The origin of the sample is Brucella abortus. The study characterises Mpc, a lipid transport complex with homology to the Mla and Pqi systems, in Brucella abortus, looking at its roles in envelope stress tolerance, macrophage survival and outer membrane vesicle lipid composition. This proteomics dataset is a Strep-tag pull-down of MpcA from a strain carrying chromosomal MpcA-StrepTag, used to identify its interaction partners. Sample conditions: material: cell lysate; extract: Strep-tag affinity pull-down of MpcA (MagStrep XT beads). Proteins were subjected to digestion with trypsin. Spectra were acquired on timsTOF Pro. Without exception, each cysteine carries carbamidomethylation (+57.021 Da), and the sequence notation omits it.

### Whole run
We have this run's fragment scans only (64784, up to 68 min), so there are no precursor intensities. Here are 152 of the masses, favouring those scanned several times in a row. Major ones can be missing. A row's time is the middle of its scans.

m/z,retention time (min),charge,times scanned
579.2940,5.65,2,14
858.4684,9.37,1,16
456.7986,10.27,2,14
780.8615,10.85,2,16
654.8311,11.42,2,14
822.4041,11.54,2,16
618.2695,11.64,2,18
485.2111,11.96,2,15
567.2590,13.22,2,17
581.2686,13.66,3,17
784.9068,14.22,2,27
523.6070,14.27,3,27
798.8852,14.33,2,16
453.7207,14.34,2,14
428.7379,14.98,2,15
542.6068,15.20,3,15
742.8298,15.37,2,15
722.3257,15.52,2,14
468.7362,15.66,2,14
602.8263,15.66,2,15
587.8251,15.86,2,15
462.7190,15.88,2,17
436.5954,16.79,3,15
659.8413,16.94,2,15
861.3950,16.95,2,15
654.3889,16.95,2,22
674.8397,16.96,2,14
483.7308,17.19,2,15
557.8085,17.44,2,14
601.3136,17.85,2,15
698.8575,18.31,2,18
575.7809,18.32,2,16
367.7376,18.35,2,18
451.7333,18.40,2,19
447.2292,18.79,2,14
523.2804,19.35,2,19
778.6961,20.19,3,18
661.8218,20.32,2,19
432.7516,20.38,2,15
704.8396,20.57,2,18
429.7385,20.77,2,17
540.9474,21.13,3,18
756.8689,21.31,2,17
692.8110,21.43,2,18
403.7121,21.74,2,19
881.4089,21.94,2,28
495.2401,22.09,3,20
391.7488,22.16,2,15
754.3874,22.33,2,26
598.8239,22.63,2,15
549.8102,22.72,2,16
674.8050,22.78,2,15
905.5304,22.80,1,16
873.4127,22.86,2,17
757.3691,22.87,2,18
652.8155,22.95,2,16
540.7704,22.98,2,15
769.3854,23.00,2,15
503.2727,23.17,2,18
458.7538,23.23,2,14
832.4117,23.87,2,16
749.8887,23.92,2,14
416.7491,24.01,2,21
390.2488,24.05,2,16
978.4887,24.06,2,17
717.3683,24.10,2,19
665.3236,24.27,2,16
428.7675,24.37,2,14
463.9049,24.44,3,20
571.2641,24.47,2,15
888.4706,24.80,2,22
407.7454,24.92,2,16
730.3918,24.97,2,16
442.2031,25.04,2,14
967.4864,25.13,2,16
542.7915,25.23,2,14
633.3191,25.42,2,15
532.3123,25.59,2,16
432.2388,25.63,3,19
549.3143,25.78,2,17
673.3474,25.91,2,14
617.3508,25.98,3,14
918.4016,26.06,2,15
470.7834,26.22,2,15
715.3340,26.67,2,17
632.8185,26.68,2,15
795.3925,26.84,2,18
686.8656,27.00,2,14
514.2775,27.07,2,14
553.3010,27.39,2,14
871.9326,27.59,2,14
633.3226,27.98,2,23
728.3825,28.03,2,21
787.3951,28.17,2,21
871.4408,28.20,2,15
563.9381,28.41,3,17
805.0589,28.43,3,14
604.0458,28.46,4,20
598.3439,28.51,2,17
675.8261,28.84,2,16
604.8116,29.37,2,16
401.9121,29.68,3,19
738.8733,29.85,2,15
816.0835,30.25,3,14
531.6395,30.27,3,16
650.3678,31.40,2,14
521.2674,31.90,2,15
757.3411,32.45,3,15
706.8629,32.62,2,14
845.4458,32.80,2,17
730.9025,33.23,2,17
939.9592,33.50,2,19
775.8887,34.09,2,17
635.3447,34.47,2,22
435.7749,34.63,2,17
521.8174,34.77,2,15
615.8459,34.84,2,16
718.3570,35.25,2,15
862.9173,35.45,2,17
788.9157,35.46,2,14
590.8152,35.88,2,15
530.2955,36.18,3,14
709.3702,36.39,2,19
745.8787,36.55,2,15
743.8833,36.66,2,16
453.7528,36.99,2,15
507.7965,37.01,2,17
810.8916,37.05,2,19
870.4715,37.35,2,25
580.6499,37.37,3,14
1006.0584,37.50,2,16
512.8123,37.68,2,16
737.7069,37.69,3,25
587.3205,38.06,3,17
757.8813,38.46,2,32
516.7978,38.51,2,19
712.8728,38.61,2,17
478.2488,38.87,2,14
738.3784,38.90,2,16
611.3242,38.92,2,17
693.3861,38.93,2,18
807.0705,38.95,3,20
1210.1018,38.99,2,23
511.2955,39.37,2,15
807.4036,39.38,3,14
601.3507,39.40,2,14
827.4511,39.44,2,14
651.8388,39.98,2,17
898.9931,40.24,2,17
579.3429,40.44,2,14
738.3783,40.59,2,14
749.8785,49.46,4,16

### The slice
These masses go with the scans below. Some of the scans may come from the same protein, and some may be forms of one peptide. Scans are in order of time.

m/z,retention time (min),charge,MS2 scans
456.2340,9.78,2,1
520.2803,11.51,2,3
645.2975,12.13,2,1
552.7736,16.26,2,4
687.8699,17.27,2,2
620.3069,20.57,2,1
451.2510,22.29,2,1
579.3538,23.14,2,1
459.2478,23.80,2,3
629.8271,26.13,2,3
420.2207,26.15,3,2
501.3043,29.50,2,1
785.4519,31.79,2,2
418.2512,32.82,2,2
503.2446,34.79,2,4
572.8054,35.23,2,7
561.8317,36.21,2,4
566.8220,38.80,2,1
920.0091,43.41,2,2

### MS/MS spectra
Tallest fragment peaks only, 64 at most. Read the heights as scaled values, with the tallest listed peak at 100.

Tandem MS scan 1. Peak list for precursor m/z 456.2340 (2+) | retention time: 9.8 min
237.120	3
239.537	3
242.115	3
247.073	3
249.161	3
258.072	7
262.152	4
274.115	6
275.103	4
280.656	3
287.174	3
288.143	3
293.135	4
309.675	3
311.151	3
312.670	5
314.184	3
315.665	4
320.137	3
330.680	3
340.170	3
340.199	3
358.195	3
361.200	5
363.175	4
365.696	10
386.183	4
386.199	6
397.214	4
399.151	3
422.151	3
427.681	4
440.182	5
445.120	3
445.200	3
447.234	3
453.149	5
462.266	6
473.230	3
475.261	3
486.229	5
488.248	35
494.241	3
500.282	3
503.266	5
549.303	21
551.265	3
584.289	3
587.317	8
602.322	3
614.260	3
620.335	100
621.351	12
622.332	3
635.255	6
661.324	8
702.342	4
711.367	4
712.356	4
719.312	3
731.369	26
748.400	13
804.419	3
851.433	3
Annotated peaks: 620.34 is y6; 731.37 is y7-17; 549.30 is y5; 748.40 is y7; 365.70 is y7-18^2+; 274.12 is b2-18; 462.27 is y4; 275.10 is b2-17; 447.23 is precursor-18^2+; 602.32 is y6-18
Call: YQASSVTR
Confidence: 98%
Competing matches: -
Source protein: Polysaccharide deacetylase (BruAb1_0399, Q57EY8)

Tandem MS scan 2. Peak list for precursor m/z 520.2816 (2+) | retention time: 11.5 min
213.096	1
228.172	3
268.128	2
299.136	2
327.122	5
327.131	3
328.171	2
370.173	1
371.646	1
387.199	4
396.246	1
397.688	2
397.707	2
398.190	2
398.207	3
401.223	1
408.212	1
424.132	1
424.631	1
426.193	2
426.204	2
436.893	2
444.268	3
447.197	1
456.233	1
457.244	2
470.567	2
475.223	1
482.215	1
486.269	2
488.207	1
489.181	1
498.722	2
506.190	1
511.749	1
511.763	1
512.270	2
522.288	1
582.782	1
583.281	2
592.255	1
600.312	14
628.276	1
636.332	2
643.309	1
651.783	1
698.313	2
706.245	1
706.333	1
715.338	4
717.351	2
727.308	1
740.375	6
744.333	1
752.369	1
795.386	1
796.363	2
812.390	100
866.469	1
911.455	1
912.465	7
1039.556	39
Annotated peaks: 812.39 is y7; 1039.56 is precursor; 600.31 is y5; 715.34 is y6; 387.20 is y3; 327.13 is PDN internal; 228.17 is b2; 698.31 is y6-17; 636.33 is b6-17; 398.19 is y7-17^2+; 397.69 is y7-18^2+; 583.28 is y5-17; 486.27 is y4; 911.46 is y8; 511.76 is precursor-17^2+; 456.23 is y8^2+; 370.17 is y3-17
Call: KVPDNVPDR
Confidence: 99%
Competing matches: -
Source protein: Lysine--tRNA ligase (lysS, Q578R8)

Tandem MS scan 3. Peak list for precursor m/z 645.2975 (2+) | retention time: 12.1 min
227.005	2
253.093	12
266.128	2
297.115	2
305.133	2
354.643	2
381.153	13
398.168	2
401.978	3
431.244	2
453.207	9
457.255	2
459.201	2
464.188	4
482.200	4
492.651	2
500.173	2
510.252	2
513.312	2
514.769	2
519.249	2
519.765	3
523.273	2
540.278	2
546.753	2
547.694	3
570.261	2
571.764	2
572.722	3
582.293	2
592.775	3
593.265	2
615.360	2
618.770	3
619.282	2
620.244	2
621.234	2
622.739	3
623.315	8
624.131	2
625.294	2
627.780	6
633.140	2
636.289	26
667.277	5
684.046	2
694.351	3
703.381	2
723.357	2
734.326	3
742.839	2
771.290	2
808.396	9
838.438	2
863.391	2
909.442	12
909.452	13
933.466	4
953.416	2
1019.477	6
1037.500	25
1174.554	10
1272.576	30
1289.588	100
Annotated peaks: 1289.59 is precursor; 636.29 is precursor-18^2+; 1037.50 is y9; 381.15 is b3; 253.09 is b2; 909.44 is y8; 1174.55 is y10; 808.40 is y7; 453.21 is y3; 623.32 is y5; 1019.48 is y9-18; 667.28 is b6; 464.19 is b4-18; 482.20 is b4; 694.35 is y6; 510.25 is y9-18^2+; 519.25 is y9^2+
Call: DHQTNAGIYDR
Confidence: 99%
Competing matches: -
Source protein: Lysine--tRNA ligase (lysS, Q578R8)

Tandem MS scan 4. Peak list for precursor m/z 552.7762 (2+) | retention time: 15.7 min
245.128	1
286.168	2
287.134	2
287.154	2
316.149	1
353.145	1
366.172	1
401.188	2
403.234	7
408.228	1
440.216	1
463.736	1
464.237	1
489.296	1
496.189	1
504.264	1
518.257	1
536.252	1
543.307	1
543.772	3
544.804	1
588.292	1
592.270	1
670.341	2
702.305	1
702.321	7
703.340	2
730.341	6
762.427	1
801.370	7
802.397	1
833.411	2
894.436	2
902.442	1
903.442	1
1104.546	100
Annotated peaks: 1104.55 is precursor; 702.32 is b6; 403.23 is y3; 801.37 is y7; 730.34 is y6; 543.77 is precursor-18^2+; 287.15 is b2-17; 287.13 is y2-17; 401.19 is y7^2+; 286.17 is b2-18; 518.26 is y4
Call: FRAPDDVER
Confidence: 99%
Competing matches: -
Source protein: Lysine--tRNA ligase (lysS, Q578R8)

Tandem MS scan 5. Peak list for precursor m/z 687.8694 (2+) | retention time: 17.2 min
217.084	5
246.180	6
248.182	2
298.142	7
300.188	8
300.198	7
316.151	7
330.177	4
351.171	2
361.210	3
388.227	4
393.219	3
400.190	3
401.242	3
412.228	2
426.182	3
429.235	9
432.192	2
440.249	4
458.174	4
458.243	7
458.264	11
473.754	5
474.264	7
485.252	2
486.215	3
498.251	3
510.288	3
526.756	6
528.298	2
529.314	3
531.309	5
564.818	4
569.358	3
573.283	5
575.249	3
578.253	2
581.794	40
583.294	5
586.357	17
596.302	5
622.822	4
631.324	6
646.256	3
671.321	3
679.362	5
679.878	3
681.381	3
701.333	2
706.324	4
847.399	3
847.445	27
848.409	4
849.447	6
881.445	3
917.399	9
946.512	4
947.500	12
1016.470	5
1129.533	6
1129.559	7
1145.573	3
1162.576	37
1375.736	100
Annotated peaks: 581.79 is y10^2+; 1162.58 is y10; 847.45 is y7; 586.36 is y5; 458.26 is y4; 429.24 is b4; 300.19 is b3; 298.14 is VSE-18 internal; 316.15 is VSE internal; 1129.56 is b10; 246.18 is y2; 631.32 is y11^2+; 473.75 is y8^2+; 573.28 is y10-17^2+; 217.08 is SE internal; 679.36 is precursor-17^2+; 946.51 is y8; 440.25 is y4-18; 622.82 is y11-17^2+; 361.21 is y3; 510.29 is b5-18; 1145.57 is y10-17; 401.24 is a4; 528.30 is b5
Call: LVSEVCTKPDVK
Confidence: 99%
Competing matches: -
Source protein: Polysaccharide deacetylase (BruAb1_0399, Q57EY8)

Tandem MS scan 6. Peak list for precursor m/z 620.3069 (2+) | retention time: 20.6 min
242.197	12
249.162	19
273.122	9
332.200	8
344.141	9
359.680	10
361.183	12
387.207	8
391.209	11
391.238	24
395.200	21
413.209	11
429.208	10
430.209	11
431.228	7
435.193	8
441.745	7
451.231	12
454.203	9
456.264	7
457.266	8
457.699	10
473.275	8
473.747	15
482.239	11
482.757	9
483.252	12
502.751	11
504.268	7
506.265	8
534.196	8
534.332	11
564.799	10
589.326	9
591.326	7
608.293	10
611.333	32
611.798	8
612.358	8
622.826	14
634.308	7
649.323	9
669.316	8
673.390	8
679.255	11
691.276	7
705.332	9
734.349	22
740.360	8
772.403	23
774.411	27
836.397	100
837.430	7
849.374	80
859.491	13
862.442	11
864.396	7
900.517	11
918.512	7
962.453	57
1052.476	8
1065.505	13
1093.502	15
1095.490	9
Annotated peaks: 849.37 is b7; 962.45 is b8; 391.24 is y3; 734.35 is b6; 1093.50 is b9; 1065.51 is a9; 611.80 is precursor-17^2+; 1052.48 is y8-17; 506.27 is y4
Call: AVERYDDIMK
Confidence: 99%
Competing matches: -
Source protein: Lysine--tRNA ligase (lysS, Q578R8)

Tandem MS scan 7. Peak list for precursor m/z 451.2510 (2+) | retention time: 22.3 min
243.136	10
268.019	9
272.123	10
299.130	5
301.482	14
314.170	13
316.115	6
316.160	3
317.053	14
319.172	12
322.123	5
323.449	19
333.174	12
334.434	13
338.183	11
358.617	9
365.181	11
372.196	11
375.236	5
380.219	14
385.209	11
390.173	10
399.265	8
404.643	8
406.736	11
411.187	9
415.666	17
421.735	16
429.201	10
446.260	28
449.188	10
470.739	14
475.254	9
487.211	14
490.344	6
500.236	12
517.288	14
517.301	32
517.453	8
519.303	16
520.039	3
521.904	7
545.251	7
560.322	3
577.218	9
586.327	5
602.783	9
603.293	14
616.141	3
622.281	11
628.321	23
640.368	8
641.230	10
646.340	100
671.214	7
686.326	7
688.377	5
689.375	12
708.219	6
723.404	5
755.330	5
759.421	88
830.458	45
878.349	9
Annotated peaks: 646.34 is y6; 759.42 is y7; 830.46 is y8; 517.30 is y5; 446.26 is y4; 628.32 is y6-18; 380.22 is y7^2+; 314.17 is ALE internal; 333.17 is y3; 385.21 is b4; 406.74 is y8-18^2+
Call: AALEALDAK
Confidence: 99%
Competing matches: -
Source protein: Lysine--tRNA ligase (lysS, Q578R8)

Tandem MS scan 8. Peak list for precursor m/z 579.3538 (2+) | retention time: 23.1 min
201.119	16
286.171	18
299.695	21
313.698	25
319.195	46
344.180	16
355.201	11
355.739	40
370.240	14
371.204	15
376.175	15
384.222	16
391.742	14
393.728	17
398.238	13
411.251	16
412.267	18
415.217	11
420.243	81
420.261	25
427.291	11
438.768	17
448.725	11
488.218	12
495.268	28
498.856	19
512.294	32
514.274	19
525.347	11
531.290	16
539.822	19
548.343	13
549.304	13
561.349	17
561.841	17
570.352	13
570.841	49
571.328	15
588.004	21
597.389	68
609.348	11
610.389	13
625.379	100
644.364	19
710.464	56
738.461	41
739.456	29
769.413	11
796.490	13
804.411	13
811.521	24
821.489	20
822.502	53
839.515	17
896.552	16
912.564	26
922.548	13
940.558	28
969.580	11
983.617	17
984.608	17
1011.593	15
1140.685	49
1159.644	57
Annotated peaks: 625.38 is b6; 420.24 is y4; 710.46 is a7; 570.84 is precursor-17^2+; 319.20 is y3; 738.46 is b7; 512.29 is b5; 940.56 is b9; 495.27 is b5-17; 912.56 is a9; 420.26 is b8^2+; 821.49 is b8-18; 839.52 is b8; 201.12 is y2-17; 411.25 is b8-18^2+; 1011.59 is b10; 922.55 is b9-18; 570.35 is precursor-18^2+
Call: RQGLGLITTAK
Confidence: 99%
Competing matches: -
Source protein: Tetraacyldisaccharide 4'-kinase (lpxK, Q579M9)

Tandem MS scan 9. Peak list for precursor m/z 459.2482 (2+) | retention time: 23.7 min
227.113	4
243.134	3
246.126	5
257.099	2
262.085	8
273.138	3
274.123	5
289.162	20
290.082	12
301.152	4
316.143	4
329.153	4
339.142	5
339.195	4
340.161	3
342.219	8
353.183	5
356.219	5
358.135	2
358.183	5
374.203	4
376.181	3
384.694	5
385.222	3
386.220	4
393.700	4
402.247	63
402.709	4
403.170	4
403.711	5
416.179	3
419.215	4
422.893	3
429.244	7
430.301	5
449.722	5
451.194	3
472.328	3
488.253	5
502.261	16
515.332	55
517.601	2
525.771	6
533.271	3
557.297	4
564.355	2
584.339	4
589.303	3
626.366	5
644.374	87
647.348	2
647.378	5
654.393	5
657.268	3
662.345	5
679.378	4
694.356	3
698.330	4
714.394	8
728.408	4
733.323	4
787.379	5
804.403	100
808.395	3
Annotated peaks: 804.40 is y7; 644.37 is y6; 402.25 is y4; 515.33 is y5; 289.16 is y3; 290.08 is CE internal; 262.09 is CE-28 internal; 626.37 is y6-18; 246.13 is a2; 787.38 is y7-17; 274.12 is b2; 356.22 is EIL internal; 403.17 is b3; 393.70 is y7-18^2+; 402.71 is y7^2+; 243.13 is EI internal; 385.22 is y4-17
Call: ICEILGGR
Confidence: 99%
Competing matches: -
Source protein: Lysine--tRNA ligase (lysS, Q578R8)

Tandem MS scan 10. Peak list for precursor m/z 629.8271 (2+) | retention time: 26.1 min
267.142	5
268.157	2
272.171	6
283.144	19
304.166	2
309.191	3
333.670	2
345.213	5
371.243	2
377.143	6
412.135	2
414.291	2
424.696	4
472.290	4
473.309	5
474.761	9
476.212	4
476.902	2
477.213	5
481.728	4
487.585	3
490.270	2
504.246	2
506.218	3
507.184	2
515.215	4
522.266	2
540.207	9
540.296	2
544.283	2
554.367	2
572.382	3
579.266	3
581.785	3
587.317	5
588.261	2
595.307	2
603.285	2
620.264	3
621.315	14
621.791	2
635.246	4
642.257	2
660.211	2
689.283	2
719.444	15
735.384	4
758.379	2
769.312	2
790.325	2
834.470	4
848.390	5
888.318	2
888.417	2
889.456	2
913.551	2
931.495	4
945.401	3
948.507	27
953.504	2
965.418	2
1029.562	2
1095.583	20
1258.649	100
Annotated peaks: 1258.65 is precursor; 948.51 is y8; 1095.58 is y9; 283.14 is a2; 719.44 is y6; 621.32 is precursor-17^2+; 474.76 is y8^2+; 540.21 is b4; 377.14 is FND internal; 473.31 is y4; 345.21 is y3; 472.29 is FVKP internal; 834.47 is y7; 476.21 is NDFV internal; 931.50 is y8-17; 572.38 is y5; 769.31 is b6-17; 554.37 is y5-18
Call: YFNDFVKPTK
Confidence: 99%
Competing matches: -
Source protein: Lysine--tRNA ligase (lysS, Q578R8)

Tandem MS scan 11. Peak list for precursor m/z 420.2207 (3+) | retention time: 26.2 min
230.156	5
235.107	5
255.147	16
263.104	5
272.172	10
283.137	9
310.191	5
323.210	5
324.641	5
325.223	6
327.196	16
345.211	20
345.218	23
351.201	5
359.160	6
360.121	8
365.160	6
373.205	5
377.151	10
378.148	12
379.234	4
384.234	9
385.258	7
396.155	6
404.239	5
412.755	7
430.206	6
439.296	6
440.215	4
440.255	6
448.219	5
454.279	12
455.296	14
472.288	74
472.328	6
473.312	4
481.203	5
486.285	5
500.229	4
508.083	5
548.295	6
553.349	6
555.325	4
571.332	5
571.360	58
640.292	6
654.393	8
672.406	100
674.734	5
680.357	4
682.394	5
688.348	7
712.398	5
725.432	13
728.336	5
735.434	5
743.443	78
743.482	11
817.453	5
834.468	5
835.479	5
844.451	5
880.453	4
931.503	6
Same neutral mass as scan 10, in a different charge state and at about the same time. Shared peaks include that scan's y3, y4 and y7.
Annotated peaks: 345.21 is y3; 455.30 is y4-18; 548.30 is y9^2+; 931.50 is y8-17; 817.45 is y7-17; 834.47 is y7; 473.31 is y4
Call: YFNDFVKPTK
Confidence: 90%
Competing matches: -
Source protein: Lysine--tRNA ligase (lysS, Q578R8)

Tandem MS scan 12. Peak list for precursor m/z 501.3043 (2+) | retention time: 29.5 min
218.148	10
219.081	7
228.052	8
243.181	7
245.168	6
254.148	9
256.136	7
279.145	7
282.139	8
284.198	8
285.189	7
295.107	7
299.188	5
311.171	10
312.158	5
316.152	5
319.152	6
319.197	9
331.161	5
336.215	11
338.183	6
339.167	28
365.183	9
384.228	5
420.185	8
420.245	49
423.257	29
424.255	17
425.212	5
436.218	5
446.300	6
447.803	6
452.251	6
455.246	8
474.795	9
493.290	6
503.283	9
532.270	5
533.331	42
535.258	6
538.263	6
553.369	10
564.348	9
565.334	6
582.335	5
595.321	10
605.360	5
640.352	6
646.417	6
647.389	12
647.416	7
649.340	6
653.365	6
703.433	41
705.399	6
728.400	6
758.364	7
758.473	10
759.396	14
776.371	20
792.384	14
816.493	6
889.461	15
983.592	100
Annotated peaks: 420.25 is y4; 533.33 is y5; 703.43 is y7; 339.17 is b4-17; 218.15 is y2; 564.35 is b6-18; 319.20 is y3; 284.20 is LGL internal; 565.33 is b6-17; 452.25 is b5-17; 338.18 is b4-18; 646.42 is y6
Call: QGLGLITTAK
Confidence: 99%
Competing matches: -
Source protein: Tetraacyldisaccharide 4'-kinase (lpxK, Q579M9)

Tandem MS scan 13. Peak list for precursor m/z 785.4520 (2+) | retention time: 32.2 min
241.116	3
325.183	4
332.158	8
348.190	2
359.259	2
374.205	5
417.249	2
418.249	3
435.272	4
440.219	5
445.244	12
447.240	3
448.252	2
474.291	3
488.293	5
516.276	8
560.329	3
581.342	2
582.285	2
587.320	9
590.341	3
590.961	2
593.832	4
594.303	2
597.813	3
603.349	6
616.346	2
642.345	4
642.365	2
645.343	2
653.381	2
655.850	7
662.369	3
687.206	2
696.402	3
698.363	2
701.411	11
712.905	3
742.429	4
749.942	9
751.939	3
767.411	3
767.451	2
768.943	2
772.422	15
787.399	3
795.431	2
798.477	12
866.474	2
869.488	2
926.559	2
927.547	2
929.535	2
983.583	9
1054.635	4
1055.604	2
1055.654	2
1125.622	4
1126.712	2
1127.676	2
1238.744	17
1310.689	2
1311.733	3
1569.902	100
Annotated peaks: 1569.90 is precursor; 1238.74 is y12; 772.42 is b8; 798.48 is y7; 445.24 is b4; 701.41 is y6; 749.94 is y14^2+; 983.58 is y9; 587.32 is b6; 516.28 is b5; 332.16 is b3; 655.85 is b13^2+; 374.21 is PYL internal; 1054.64 is y10; 325.18 is PVQ internal; 474.29 is y4; 597.81 is b12-17^2+; 348.19 is YLA internal; 417.25 is a4; 1310.69 is b13; 359.26 is y3; 926.56 is y8; 869.49 is b9
Call: APYLAAGKPVQDVLK
Confidence: 99%
Competing matches: -
Source protein: Polysaccharide deacetylase (BruAb1_0399, Q57EY8)

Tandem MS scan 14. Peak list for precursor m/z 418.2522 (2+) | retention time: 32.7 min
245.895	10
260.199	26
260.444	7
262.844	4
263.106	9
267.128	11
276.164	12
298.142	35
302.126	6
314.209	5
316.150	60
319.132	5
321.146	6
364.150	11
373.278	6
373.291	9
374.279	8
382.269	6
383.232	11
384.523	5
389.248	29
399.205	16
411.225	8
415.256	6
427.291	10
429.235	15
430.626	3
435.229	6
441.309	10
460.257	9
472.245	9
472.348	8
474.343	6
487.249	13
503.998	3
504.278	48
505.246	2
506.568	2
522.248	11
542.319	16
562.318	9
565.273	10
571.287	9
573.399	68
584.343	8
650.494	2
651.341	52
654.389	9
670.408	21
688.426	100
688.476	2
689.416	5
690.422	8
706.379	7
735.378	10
Annotated peaks: 688.43 is y6; 573.40 is y5; 316.15 is DTV internal; 298.14 is DTV-18 internal; 260.20 is y2; 670.41 is y6-18; 429.24 is DTVL internal; 364.15 is b3; 427.29 is TVLL internal; 263.11 is b2; 472.35 is y4; 373.28 is y3; 314.21 is TVL internal
Call: FDTVLLK
Confidence: 98%
Competing matches: -
Source protein: Lysine--tRNA ligase (lysS, Q578R8)

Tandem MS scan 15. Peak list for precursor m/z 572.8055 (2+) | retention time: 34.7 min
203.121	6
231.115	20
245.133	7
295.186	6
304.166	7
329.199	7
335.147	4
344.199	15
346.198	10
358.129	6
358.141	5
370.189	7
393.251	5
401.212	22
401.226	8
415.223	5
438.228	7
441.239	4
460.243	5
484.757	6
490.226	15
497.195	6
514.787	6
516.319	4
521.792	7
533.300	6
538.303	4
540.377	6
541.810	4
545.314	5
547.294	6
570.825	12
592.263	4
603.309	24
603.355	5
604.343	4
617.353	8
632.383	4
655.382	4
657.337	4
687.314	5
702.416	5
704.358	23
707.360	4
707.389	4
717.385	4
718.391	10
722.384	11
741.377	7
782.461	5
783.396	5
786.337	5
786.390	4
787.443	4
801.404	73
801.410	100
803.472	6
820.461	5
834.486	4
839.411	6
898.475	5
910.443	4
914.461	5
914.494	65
Annotated peaks: 801.41 is y7; 914.49 is y8; 603.31 is y5; 704.36 is y6; 401.21 is y7^2+; 231.12 is b2; 490.23 is y4; 344.20 is b3; 245.13 is ML internal; 304.17 is y2; 203.12 is a2; 783.40 is y7-18; 655.38 is b6
Call: VMLPTLGEER
Confidence: 99%
Competing matches: -
Source protein: Lysine--tRNA ligase (lysS, Q578R8)

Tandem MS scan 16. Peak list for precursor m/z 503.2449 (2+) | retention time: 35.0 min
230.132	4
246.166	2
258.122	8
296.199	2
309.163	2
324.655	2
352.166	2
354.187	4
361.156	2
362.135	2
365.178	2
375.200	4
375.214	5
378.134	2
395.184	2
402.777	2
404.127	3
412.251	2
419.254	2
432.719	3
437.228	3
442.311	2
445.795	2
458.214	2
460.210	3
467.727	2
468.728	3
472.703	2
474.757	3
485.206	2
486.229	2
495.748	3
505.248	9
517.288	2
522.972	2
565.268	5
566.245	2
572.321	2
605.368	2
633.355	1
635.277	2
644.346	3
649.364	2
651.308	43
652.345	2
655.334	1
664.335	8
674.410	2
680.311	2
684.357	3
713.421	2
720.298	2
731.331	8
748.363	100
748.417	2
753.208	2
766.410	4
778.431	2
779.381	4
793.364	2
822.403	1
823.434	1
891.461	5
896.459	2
Annotated peaks: 748.36 is y6; 651.31 is y5; 731.33 is y6-17; 258.12 is b2; 375.20 is y3; 230.13 is a2; 486.23 is y4-18; 467.73 is y7^2+
Call: AWPFEEAR
Confidence: 95%
Competing matches: -
Source protein: Lysine--tRNA ligase (lysS, Q578R8)

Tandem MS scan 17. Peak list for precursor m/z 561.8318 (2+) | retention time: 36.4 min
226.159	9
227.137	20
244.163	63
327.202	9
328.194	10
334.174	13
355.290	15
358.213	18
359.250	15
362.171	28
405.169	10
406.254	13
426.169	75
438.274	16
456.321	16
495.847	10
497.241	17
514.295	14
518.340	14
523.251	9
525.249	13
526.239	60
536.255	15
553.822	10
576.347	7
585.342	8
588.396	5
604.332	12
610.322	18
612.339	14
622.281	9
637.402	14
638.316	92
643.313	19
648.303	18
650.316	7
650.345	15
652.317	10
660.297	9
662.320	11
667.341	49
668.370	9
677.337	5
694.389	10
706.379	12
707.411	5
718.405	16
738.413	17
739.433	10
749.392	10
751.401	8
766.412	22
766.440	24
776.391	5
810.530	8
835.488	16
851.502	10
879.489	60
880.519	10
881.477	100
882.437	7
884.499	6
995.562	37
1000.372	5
Annotated peaks: 881.48 is y7; 244.16 is y2; 879.49 is b7; 667.34 is b5; 362.17 is FDV internal; 766.41 is b6; 227.14 is y2-17; 738.41 is a6; 718.41 is y6; 456.32 is y4; 334.17 is b5^2+; 749.39 is b6-17; 851.50 is a7; 650.32 is b5-17
Call: KLYFDVIPK
Confidence: 99%
Competing matches: -
Source protein: Lysine--tRNA ligase (lysS, Q578R8)

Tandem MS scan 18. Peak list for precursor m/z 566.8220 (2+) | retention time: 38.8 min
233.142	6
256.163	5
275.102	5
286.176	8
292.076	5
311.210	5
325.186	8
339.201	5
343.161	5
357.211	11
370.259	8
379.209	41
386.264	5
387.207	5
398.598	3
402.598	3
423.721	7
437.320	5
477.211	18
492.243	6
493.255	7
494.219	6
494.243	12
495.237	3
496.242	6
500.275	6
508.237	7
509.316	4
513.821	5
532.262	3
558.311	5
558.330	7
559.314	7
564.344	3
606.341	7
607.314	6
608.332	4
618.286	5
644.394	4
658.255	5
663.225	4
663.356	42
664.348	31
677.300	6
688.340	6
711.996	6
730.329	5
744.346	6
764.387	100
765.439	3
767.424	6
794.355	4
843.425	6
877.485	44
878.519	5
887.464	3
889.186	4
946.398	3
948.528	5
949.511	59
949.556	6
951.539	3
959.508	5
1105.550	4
Annotated peaks: 877.49 is y8; 663.36 is y6; 379.21 is y3; 286.18 is ALT internal; 493.26 is y4; 606.34 is y5; 256.16 is b3; 558.31 is precursor-17^2+; 948.53 is y9; 509.32 is b6-18
Call: ALALTGINGFR
Confidence: 90%
Competing matches: -
Source protein: Polysaccharide deacetylase (BruAb1_0399, Q57EY8)

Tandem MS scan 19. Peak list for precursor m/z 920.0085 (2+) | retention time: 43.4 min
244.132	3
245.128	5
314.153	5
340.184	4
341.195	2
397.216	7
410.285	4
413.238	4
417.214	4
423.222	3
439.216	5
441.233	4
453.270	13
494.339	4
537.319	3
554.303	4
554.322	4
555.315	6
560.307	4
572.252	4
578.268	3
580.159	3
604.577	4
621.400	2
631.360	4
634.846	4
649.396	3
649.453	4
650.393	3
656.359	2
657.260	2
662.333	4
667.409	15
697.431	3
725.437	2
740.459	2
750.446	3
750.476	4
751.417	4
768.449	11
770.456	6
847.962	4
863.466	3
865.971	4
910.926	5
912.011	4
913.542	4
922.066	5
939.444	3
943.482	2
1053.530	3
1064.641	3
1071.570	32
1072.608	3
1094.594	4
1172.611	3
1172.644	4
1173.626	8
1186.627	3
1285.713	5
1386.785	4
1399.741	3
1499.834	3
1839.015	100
Annotated peaks: 1839.02 is precursor; 1071.57 is y11; 667.41 is b6; 453.27 is b4; 768.45 is b7; 1285.71 is y13; 340.18 is b3; 634.85 is y13-17^2+; 554.32 is b5; 441.23 is PEIT internal; 413.24 is TLTP internal; 560.31 is y6; 649.40 is b6-18; 750.45 is b7-18; 1499.83 is y15; 863.47 is y17^2+; 1172.61 is y12; 740.46 is a7
Call: LPEITLTPELTAAAAEAK
Confidence: 90%
Competing matches: -
Source protein: Lysine--tRNA ligase (lysS, Q578R8)

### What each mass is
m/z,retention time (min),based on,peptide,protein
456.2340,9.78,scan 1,YQASSVTR,Polysaccharide deacetylase (Q57EY8)
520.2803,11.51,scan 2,KVPDNVPDR,lysS
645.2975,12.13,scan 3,DHQTNAGIYDR,lysS
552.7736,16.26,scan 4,FRAPDDVER,lysS
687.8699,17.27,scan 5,LVSEVCTKPDVK,Polysaccharide deacetylase (Q57EY8)
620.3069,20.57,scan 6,AVERYDDIMK,lysS
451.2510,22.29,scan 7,AALEALDAK,lysS
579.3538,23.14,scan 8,RQGLGLITTAK,lpxK
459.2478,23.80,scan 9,ICEILGGR,lysS
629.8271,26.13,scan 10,YFNDFVKPTK,lysS
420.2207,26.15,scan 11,YFNDFVKPTK,lysS
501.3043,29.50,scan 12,QGLGLITTAK,lpxK
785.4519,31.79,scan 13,APYLAAGKPVQDVLK,Polysaccharide deacetylase (Q57EY8)
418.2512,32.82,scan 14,FDTVLLK,lysS
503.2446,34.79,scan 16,AWPFEEAR,lysS
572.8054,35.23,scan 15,VMLPTLGEER,lysS
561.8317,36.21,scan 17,KLYFDVIPK,lysS
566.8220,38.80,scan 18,ALALTGINGFR,Polysaccharide deacetylase (Q57EY8)
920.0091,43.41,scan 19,LPEITLTPELTAAAAEAK,lysS

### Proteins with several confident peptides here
- Scans 1, 5, 13 and 18: 4 peptides of Polysaccharide deacetylase (BruAb1_0399, Q57EY8). These scans cover residues 164-189, 195-202 and 298-309 of its 332 residues.
- Scans 2, 3, 4, 6, 7, 9, 10, 11, 14, 15, 16, 17 and 19: 12 peptides of Lysine--tRNA ligase (lysS, Q578R8). These scans cover residues 6-31, 100-108, 166-192, 268-286, 339-347, 436-445 and 447-464 of its 551 residues.
- Scans 8 and 12: 2 peptides of Tetraacyldisaccharide 4'-kinase (lpxK, Q579M9). These scans cover residues 280-290 of its 341 residues.